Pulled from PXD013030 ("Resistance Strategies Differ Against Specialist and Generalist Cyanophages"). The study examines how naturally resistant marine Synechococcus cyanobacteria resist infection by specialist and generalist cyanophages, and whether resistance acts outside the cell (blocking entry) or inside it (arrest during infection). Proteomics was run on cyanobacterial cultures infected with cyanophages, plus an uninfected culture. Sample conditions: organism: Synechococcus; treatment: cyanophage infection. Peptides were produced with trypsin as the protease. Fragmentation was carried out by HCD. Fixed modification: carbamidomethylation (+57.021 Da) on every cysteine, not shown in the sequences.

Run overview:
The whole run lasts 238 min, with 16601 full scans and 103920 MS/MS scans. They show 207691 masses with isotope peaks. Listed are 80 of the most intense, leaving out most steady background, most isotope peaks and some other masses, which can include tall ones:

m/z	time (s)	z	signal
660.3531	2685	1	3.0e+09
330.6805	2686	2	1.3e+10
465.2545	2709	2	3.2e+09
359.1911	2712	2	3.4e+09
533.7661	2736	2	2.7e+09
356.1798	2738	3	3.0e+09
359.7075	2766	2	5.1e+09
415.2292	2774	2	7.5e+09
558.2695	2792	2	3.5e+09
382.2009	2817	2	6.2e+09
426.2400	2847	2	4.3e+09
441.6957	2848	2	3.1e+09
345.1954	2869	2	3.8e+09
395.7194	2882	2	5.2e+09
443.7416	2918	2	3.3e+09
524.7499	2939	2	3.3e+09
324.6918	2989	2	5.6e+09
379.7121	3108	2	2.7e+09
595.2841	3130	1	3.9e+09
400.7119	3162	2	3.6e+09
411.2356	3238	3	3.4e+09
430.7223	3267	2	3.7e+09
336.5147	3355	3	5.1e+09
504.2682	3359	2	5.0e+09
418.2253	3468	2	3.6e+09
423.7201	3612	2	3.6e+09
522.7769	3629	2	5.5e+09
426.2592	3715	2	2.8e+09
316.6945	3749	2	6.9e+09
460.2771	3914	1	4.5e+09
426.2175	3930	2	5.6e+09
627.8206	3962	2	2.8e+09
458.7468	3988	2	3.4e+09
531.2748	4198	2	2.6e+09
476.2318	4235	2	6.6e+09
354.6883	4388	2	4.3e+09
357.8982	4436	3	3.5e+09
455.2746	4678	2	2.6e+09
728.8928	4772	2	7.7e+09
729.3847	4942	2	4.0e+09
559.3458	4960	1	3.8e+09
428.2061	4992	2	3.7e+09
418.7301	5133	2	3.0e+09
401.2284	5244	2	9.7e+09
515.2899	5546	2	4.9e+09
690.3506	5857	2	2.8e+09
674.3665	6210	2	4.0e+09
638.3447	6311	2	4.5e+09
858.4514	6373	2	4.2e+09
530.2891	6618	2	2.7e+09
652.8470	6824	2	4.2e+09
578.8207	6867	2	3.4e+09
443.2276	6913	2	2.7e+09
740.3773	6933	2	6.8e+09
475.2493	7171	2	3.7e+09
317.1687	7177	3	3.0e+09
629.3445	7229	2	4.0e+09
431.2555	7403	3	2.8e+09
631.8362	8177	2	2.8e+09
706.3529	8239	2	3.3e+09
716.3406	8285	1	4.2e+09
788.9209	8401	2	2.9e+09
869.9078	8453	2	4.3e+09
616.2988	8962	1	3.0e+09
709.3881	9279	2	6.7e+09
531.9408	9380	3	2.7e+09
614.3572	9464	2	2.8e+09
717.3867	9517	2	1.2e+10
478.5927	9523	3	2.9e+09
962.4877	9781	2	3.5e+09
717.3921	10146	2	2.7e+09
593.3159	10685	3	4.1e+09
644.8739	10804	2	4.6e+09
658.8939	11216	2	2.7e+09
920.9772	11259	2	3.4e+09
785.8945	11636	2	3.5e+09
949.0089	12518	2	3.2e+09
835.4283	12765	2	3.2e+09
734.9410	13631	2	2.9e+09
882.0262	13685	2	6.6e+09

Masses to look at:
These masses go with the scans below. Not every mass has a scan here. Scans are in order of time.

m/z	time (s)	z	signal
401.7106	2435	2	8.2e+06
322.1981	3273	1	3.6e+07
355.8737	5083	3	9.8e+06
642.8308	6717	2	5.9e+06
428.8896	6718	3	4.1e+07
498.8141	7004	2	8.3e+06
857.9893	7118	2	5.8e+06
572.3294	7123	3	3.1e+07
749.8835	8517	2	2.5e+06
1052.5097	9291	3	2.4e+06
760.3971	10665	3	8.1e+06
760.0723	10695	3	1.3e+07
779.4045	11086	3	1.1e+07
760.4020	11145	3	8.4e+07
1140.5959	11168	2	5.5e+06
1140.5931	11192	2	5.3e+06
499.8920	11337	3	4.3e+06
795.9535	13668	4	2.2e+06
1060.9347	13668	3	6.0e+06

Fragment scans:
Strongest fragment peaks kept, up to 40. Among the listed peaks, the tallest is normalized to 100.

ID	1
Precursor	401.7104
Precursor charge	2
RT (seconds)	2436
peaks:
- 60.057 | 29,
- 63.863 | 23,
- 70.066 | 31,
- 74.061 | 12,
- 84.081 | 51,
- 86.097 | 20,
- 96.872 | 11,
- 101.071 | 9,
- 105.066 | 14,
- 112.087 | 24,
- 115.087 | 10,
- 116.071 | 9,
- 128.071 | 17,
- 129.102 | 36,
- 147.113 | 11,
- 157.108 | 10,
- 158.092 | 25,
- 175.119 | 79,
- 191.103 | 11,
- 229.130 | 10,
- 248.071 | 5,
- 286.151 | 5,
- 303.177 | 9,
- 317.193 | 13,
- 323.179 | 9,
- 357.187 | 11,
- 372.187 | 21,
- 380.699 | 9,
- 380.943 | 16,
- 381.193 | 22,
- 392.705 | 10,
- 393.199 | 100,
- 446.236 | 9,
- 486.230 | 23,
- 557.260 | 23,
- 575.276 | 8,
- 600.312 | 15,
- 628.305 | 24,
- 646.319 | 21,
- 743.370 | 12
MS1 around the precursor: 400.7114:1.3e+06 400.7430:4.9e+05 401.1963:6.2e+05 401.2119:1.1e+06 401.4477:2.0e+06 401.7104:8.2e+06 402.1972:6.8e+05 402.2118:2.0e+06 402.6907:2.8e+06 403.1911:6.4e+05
What each peak is: 175.119: y1, 317.193: y3, 446.236: y4, 575.276: y5, 646.319: y6, 357.187: b3, 486.230: b4, 557.260: b5, 628.305: b6, 157.108: y1-18, 158.092: y1-17, 229.130: y2-17, 600.312: a6, 392.705: parent-18^2+, 393.199: parent-17^2+, 112.087: immonium R-17
Best candidate: RAEEAAR, probability 0.90

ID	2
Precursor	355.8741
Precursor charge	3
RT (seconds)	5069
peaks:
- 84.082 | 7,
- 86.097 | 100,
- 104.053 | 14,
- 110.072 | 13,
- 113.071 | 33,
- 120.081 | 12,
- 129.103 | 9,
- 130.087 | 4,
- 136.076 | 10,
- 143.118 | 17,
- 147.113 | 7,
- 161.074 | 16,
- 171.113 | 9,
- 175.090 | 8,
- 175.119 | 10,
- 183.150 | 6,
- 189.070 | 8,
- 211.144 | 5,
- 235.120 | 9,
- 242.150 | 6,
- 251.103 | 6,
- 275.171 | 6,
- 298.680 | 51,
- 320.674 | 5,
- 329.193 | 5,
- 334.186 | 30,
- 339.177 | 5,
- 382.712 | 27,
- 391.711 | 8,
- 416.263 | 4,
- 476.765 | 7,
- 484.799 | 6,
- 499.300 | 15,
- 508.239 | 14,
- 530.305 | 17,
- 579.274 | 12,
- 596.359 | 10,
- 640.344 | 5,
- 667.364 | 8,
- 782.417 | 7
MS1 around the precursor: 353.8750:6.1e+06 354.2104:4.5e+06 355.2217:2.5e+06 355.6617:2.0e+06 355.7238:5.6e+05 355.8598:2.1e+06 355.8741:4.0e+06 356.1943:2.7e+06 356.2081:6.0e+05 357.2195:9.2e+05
What each peak is: 147.113: y1, 275.171: y3, 640.344: y6, 320.674: y6^2+, 782.417: y8, 391.711: y8^2+, 476.765: y10^2+, 171.113: b2, 129.103: y1-18, 130.087: y1-17, 143.118: a2, 242.150: internal GIA, 84.082: immonium K-17, 86.097: immonium L/I, 110.072: immonium H
Best candidate: IGIAAHIDAGK, probability 0.85

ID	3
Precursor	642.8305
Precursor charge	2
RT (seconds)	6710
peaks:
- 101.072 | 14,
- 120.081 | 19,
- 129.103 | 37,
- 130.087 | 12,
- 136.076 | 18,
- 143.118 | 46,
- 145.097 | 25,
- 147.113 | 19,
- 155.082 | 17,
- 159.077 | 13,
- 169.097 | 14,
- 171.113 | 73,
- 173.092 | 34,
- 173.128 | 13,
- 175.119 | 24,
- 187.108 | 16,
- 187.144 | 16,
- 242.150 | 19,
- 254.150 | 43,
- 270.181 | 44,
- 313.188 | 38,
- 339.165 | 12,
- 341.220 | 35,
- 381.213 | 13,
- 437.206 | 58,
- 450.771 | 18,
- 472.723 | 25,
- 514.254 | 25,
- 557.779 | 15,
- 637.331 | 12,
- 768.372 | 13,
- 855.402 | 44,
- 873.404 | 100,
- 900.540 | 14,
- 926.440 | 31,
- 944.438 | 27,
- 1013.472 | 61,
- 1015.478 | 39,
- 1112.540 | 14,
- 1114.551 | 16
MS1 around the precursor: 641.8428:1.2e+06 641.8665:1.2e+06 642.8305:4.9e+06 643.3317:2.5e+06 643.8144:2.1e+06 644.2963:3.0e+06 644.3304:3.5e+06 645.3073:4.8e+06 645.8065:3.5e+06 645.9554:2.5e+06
What each peak is: 175.119: y1, 514.254: y4, 873.404: y7, 437.206: y7^2+, 944.438: y8, 472.723: y8^2+, 1015.478: y9, 1114.551: y10, 557.779: y10^2+, 171.113: b2, 270.181: b3, 341.220: b4, 855.402: y7-18, 926.440: y8-18, 143.118: a2, 169.097: internal AP, 242.150: internal VAA, 120.081: immonium F
Best candidate: AVVAAPFDHMAR, probability 0.99

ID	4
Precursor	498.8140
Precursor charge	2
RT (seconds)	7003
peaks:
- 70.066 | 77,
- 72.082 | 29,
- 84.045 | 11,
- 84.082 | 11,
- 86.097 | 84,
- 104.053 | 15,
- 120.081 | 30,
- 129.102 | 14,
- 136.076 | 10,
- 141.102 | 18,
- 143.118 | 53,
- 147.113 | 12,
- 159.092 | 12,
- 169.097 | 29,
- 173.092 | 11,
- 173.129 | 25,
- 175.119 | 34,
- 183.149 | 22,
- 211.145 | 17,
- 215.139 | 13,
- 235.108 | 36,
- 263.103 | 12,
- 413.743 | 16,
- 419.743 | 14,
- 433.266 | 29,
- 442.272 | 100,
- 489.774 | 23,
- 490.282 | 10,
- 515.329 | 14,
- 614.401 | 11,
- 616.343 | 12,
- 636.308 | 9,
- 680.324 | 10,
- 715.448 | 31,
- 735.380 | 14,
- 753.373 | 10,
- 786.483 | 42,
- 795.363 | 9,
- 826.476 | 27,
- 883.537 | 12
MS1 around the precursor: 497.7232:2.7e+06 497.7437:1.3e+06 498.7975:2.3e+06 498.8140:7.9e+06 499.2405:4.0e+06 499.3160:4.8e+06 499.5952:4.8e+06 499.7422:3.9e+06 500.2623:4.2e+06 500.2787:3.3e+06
What each peak is: 175.119: y1, 515.329: y4, 614.401: y5, 715.448: y6, 786.483: y7, 883.537: y8, 442.272: y8^2+, 211.145: b2, 433.266: y8-18^2+, 183.149: a2, 141.102: internal PA-28, 169.097: internal PA, 173.092: internal AT, 70.066: immonium P, 72.082: immonium V, 84.045: immonium Q-17, 86.097: immonium L/I
Best candidate: LPATVQVLR, probability 0.99

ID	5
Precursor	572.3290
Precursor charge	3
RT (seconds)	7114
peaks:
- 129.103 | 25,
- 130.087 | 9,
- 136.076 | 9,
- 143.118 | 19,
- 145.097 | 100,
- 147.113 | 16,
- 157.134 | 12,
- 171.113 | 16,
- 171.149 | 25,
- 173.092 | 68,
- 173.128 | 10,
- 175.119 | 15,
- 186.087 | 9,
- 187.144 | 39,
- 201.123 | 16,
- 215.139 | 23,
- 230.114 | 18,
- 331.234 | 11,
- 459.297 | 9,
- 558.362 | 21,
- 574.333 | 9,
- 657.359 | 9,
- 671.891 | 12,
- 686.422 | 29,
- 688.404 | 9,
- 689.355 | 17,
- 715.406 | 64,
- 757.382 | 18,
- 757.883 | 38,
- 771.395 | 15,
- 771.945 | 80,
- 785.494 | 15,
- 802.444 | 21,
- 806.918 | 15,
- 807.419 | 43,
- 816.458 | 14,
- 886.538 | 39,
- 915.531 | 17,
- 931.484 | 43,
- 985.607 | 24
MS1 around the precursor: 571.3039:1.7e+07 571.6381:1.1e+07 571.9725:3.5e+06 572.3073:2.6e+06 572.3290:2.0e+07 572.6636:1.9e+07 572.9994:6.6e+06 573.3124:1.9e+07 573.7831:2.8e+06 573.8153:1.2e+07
What each peak is: 147.113: y1, 331.234: y3, 459.297: y4, 558.362: y5, 686.422: y6, 785.494: y7, 886.538: y8, 985.607: y9, 671.891: y12^2+, 715.406: y13^2+, 771.945: y14^2+, 173.092: b2, 129.103: y1-18, 130.087: y1-17, 145.097: a2, 173.128: internal LS-28, 201.123: internal LS
Best candidate: TALSNDKVTVQVQALK, probability 0.99
Likely also present: TLEIDQASLR (2+, m/z 573.31): 175.119: y1, 215.139: b2, 574.333: y5, 689.355: y6, 771.395: b7, 802.444: y7, 931.484: y8

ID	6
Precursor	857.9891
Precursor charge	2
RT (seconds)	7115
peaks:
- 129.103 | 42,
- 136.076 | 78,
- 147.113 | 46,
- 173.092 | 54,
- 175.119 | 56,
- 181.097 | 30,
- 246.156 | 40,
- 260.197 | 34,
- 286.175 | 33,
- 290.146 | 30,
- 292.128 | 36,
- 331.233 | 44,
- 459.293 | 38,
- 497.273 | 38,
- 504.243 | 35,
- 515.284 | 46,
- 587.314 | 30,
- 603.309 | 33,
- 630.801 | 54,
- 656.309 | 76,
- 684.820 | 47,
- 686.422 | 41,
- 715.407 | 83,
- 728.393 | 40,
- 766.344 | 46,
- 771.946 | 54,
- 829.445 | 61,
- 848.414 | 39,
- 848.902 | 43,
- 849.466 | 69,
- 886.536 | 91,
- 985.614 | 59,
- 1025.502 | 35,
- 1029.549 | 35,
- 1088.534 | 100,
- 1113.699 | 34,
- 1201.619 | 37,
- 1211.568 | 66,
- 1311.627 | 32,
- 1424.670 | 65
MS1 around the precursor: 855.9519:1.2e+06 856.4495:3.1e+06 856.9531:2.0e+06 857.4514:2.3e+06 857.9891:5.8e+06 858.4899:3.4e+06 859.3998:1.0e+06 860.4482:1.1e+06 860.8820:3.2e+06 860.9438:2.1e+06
The same neutral mass as scan 5, in a different charge state and at about the same time. Shared peaks include scan 5's y1, y3, y4, y6, y8, y9, y13^2+ and y14^2+.
What each peak is: 147.113: y1, 260.197: y2, 331.233: y3, 459.293: y4, 686.422: y6, 886.536: y8, 985.614: y9, 1113.699: y10, 715.407: y13^2+, 771.946: y14^2+, 173.092: b2, 286.175: b3, 829.445: b8, 1029.549: b10, 515.284: b10^2+, 728.393: b14^2+, 129.103: y1-18, 849.466: parent-17^2+
Best candidate: TALSNDKVTVQVQALK, probability 0.99

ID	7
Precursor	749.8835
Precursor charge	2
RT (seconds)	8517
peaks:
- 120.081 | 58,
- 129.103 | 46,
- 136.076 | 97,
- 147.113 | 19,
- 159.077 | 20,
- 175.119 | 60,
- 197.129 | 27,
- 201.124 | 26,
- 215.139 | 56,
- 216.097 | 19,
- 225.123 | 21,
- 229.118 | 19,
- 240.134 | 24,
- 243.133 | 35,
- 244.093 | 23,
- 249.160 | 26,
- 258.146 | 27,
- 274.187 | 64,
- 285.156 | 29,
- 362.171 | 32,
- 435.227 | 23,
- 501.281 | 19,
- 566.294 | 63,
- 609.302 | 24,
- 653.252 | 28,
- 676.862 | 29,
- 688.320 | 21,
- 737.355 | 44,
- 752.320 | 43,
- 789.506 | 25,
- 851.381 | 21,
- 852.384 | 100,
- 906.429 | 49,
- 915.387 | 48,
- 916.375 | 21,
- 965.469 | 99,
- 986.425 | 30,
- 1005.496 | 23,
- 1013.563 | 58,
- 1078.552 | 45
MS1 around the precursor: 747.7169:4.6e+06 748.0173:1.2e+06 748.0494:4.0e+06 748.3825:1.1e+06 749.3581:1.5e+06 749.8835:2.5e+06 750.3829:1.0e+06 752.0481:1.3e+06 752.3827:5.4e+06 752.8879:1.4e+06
What each peak is: 175.119: y1, 274.187: y2, 609.302: y5, 737.355: y6, 852.384: y7, 965.469: y8, 1078.552: y9, 258.146: b3, 240.134: b3-18, 129.103: a2, 159.077: internal GT, 201.124: internal ID-28, 216.097: internal DQ-28, 229.118: internal ID, 244.093: internal DQ, 435.227: internal GTYL, 136.076: immonium Y
Best candidate: VGTYLIDQGYDVR, probability 0.99

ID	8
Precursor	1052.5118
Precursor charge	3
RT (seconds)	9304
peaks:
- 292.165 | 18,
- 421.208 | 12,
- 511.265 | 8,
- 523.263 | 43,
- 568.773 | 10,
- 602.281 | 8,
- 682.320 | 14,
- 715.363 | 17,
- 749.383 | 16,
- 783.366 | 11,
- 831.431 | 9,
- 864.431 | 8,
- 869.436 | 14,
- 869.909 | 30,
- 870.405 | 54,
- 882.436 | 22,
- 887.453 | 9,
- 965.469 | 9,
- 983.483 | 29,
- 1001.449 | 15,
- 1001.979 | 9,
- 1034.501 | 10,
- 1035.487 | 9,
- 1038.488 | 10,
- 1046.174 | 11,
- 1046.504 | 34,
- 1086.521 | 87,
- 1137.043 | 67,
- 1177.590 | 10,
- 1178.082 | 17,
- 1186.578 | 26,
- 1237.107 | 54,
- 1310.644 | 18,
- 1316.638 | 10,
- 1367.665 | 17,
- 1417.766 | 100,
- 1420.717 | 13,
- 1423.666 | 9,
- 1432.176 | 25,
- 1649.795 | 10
What each peak is: none
Best candidate: no confident match
Several fragments fit a peptide of similar m/z: YKENFTVTPPEIALNEGDDRINDGQYR (3+, m/z 1052.17): 292.165: b2, 421.208: b3, 523.263: y4, 682.320: b5, 783.366: b6, 882.436: b7, 983.483: b8, 1177.590: b10

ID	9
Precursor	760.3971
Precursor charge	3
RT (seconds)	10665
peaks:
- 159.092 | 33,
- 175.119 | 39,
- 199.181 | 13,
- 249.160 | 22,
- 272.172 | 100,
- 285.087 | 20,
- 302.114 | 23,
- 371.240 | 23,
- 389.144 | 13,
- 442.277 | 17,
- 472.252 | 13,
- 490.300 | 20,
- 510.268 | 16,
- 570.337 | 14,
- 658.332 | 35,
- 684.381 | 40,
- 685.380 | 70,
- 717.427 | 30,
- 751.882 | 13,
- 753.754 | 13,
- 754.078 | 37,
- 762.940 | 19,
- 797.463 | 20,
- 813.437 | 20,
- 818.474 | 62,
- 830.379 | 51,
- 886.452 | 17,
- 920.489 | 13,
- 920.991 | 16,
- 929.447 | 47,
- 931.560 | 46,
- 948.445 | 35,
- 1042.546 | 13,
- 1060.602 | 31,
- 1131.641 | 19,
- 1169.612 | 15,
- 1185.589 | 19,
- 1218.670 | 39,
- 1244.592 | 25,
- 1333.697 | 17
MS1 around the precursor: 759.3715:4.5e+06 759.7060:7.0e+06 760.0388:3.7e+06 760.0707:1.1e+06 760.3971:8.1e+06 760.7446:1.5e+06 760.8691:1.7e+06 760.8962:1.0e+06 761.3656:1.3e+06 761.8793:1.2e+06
What each peak is: 175.119: y1, 685.380: y5, 813.437: y6, 920.489: y15^2+, 159.092: immonium W, 920.991: y15^2+ isotope
Best candidate: GPN(+0.98)GLSLDKLQNDIQPWQVR, probability 0.55

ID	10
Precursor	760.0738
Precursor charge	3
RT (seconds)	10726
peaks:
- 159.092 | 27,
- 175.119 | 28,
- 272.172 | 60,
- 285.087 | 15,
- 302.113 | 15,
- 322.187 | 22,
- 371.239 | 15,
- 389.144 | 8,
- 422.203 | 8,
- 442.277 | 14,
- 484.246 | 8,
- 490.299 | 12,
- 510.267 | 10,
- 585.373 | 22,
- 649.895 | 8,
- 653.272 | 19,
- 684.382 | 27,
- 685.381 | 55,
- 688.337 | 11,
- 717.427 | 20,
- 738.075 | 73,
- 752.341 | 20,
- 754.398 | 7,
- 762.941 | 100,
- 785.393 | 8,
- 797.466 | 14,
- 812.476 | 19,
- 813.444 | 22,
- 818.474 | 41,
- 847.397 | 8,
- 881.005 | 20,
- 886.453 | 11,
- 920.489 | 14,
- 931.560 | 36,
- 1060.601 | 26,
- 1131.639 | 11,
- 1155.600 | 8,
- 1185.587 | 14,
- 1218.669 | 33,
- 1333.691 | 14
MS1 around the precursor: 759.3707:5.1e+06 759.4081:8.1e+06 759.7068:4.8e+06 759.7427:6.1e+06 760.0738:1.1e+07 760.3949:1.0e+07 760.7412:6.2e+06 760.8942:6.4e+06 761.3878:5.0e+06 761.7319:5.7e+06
What each peak is: 175.119: y1, 685.381: y5, 813.444: y6, 1155.600: y9, 920.489: y15^2+, 422.203: b5-17, 754.398: parent-17^3+, 159.092: immonium W
Best candidate: GPNGLSLDKLQNDIQPWQVR, probability 0.90

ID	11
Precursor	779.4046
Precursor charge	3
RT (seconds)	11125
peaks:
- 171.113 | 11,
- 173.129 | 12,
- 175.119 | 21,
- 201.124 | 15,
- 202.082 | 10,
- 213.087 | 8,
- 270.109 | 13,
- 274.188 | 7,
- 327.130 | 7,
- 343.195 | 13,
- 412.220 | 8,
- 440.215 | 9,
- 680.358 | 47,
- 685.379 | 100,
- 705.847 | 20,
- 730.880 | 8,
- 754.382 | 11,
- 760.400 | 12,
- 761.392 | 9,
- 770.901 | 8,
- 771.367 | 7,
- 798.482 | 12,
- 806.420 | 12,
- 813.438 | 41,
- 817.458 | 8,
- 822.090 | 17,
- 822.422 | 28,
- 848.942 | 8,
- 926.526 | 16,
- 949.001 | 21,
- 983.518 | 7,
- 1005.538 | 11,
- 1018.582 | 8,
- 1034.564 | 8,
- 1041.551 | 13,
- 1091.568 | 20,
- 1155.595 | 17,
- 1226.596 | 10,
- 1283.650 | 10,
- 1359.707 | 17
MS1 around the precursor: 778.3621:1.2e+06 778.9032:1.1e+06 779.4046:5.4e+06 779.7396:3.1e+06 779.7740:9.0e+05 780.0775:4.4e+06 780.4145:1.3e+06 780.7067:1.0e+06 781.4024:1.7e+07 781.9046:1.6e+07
What each peak is: none
Best candidate: not identified

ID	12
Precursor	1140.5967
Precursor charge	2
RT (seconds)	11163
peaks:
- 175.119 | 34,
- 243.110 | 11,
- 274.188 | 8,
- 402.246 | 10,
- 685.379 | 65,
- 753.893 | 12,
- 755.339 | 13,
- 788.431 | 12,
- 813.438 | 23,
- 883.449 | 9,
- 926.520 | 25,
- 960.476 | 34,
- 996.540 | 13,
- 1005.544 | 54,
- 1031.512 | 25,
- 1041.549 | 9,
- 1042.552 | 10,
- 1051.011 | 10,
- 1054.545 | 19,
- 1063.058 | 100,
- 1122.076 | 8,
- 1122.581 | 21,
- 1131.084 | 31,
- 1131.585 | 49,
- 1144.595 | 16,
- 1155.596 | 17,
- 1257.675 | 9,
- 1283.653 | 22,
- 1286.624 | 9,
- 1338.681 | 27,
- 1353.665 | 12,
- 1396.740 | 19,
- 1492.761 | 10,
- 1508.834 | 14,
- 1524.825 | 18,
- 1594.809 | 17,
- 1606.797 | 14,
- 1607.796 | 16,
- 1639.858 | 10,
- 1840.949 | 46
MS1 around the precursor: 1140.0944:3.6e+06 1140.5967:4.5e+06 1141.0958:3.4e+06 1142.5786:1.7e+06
What each peak is: 175.119: y1, 274.188: y2, 402.246: y3, 685.379: y5, 813.438: y6, 926.520: y7, 1041.549: y8, 1155.596: y9, 1283.653: y10, 1396.740: y11, 1524.825: y12, 1639.858: y13, 1005.544: y17^2+, 1063.058: y18^2+, 883.449: b9, 996.540: b10, 1353.665: b13, 1594.809: b15, 1054.545: y18-17^2+, 1131.084: parent-18^2+, 1131.585: parent-17^2+, 243.110: internal QN, 1042.552: y8 isotope
Best candidate: GPN(+0.98)GLSLDKLQNDIQPWQVR selected as M+1, probability 0.90

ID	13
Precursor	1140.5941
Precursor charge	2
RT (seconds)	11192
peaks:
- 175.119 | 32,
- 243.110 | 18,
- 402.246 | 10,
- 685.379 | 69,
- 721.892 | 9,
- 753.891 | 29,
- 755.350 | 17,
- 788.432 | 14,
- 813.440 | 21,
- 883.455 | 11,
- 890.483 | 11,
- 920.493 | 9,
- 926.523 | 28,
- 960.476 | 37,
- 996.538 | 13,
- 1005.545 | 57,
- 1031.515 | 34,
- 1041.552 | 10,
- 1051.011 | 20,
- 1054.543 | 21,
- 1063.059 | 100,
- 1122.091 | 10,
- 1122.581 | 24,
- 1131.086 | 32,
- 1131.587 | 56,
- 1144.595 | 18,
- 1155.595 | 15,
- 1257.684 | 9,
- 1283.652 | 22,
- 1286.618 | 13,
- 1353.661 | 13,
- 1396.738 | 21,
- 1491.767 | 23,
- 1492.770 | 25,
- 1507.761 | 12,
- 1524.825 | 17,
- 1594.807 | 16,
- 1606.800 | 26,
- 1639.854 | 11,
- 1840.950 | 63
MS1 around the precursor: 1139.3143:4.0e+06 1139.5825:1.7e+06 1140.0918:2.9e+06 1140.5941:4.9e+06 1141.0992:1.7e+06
What each peak is: 175.119: y1, 402.246: y3, 685.379: y5, 813.440: y6, 926.523: y7, 1041.552: y8, 1155.595: y9, 1283.652: y10, 1396.738: y11, 1524.825: y12, 1639.854: y13, 920.493: y15^2+, 1005.545: y17^2+, 1063.059: y18^2+, 883.455: b9, 996.538: b10, 1353.661: b13, 1594.807: b15, 1054.543: y18-17^2+, 1131.086: parent-18^2+, 1131.587: parent-17^2+, 243.110: internal QN
Best candidate: GPN(+0.98)GLSLDKLQNDIQPWQVR selected as M+1, probability 0.90

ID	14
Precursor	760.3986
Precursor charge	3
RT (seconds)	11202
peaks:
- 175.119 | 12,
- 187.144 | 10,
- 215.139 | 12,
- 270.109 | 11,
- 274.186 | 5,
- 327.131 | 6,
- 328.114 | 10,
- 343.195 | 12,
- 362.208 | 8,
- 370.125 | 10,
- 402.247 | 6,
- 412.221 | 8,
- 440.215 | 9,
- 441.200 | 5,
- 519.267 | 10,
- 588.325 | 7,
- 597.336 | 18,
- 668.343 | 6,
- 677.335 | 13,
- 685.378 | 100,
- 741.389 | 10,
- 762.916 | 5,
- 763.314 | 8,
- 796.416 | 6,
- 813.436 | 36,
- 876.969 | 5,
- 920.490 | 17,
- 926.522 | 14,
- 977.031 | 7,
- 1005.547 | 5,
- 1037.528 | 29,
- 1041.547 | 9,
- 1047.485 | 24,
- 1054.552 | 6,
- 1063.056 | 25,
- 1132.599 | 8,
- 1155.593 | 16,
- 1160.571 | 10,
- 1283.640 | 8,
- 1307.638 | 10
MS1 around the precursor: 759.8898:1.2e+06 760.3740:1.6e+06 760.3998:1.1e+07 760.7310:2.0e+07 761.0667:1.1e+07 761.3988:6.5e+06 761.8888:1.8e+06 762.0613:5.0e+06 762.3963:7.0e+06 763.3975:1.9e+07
Relative to scan 10, this peptide measures about 0.97 Da heavier. Recurring here: scan 10's y1, y5, y6, y9 and y15^2+.
What each peak is: 175.119: y1, 274.186: y2, 402.247: y3, 588.325: y4, 685.378: y5, 343.195: y5^2+, 813.436: y6, 926.522: y7, 1041.547: y8, 1155.593: y9, 1283.640: y10, 762.916: y12^2+, 876.969: y14^2+, 920.490: y15^2+, 977.031: y16^2+, 1005.547: y17^2+, 1063.056: y18^2+, 741.389: y19^3+, 270.109: b3, 327.131: b4, 440.215: b5, 677.335: b13^2+, 796.416: y6-17, 1054.552: y18-17^2+, 412.221: a5
Best candidate: GPN(+0.98)GLSLDKLQNDIQPWQVR, probability 0.99

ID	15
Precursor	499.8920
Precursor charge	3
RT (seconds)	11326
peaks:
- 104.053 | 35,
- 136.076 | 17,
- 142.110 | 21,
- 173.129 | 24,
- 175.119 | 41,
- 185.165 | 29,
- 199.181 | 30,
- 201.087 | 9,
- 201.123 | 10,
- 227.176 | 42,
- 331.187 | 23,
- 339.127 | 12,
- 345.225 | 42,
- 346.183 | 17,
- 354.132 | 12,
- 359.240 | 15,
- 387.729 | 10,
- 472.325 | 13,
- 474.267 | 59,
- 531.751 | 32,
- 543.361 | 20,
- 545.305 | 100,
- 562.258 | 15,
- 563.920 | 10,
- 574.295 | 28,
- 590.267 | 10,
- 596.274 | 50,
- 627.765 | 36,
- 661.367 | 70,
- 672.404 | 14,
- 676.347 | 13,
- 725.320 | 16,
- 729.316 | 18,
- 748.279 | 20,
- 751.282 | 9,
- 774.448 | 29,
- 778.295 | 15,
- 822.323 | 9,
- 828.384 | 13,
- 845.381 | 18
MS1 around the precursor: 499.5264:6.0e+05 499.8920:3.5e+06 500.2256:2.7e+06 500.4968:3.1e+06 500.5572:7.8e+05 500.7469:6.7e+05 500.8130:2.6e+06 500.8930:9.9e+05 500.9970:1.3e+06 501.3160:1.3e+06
What each peak is: none
Best candidate: no reliable match
Several fragments fit a peptide of similar m/z: DNVRDEVEALLAR (3+, m/z 500.60): 175.119: y1, 359.240: y3, 472.325: y4, 543.361: y5, 672.404: y6, 729.316: b6, 828.384: b7

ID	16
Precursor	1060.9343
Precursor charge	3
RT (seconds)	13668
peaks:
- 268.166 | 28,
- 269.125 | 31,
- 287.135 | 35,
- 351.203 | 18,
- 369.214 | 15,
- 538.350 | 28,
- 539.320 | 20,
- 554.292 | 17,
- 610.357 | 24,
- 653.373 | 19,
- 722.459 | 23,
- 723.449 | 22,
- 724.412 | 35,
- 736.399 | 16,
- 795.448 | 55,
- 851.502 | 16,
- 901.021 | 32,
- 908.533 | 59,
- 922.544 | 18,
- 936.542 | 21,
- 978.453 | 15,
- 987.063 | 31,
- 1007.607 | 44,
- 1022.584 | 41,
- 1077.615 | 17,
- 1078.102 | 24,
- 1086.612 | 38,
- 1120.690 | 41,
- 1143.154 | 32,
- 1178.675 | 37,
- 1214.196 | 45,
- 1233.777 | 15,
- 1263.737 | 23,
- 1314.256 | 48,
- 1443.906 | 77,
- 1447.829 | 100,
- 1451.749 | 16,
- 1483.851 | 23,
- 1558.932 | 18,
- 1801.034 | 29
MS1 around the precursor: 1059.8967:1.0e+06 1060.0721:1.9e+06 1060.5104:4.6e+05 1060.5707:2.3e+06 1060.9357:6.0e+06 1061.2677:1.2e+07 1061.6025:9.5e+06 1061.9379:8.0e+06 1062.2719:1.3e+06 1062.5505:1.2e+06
What each peak is: 538.350: y4, 653.373: y5, 724.412: y6, 795.448: y7, 908.533: y8, 1007.607: y9, 1120.690: y10, 1233.777: y11, 1443.906: y13, 722.459: y13^2+, 1558.932: y14, 1801.034: y17, 901.021: y17^2+, 936.542: y18^2+, 987.063: y19^2+, 1022.584: y20^2+, 1086.612: y21^2+, 1143.154: y22^2+, 1178.675: y23^2+, 1214.196: y24^2+, 1263.737: y25^2+, 1314.256: y26^2+, 1447.829: y29^2+, 287.135: b3, 554.292: b6, 1077.615: y21-18^2+, 1078.102: y21-17^2+, 269.125: b3-18, 736.399: b8-18, 268.166: internal PAV, 369.214: internal PAVT, 539.320: internal PAVTVA
Best candidate: NTAPAVTVAALQATAGGQDPLLLVLAADHLIR, probability 0.99

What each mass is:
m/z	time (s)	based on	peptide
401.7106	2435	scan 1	RAEEAAR
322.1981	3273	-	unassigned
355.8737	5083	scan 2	IGIAAHIDAGK
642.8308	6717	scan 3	AVVAAPFDHMAR
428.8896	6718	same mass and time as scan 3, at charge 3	AVVAAPFDHMAR
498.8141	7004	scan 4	LPATVQVLR
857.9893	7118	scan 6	TALSNDKVTVQVQALK
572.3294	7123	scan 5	TALSNDKVTVQVQALK
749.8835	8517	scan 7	VGTYLIDQGYDVR
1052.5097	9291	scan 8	unassigned
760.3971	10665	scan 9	GPN(+0.98)GLSLDKLQNDIQPWQVR (uncertain)
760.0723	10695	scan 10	GPNGLSLDKLQNDIQPWQVR
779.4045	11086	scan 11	unassigned
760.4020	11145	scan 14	GPN(+0.98)GLSLDKLQNDIQPWQVR
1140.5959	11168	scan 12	GPN(+0.98)GLSLDKLQNDIQPWQVR selected as M+1
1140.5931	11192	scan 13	GPN(+0.98)GLSLDKLQNDIQPWQVR selected as M+1
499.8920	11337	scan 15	unassigned
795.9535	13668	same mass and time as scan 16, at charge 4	NTAPAVTVAALQATAGGQDPLLLVLAADHLIR
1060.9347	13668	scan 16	NTAPAVTVAALQATAGGQDPLLLVLAADHLIR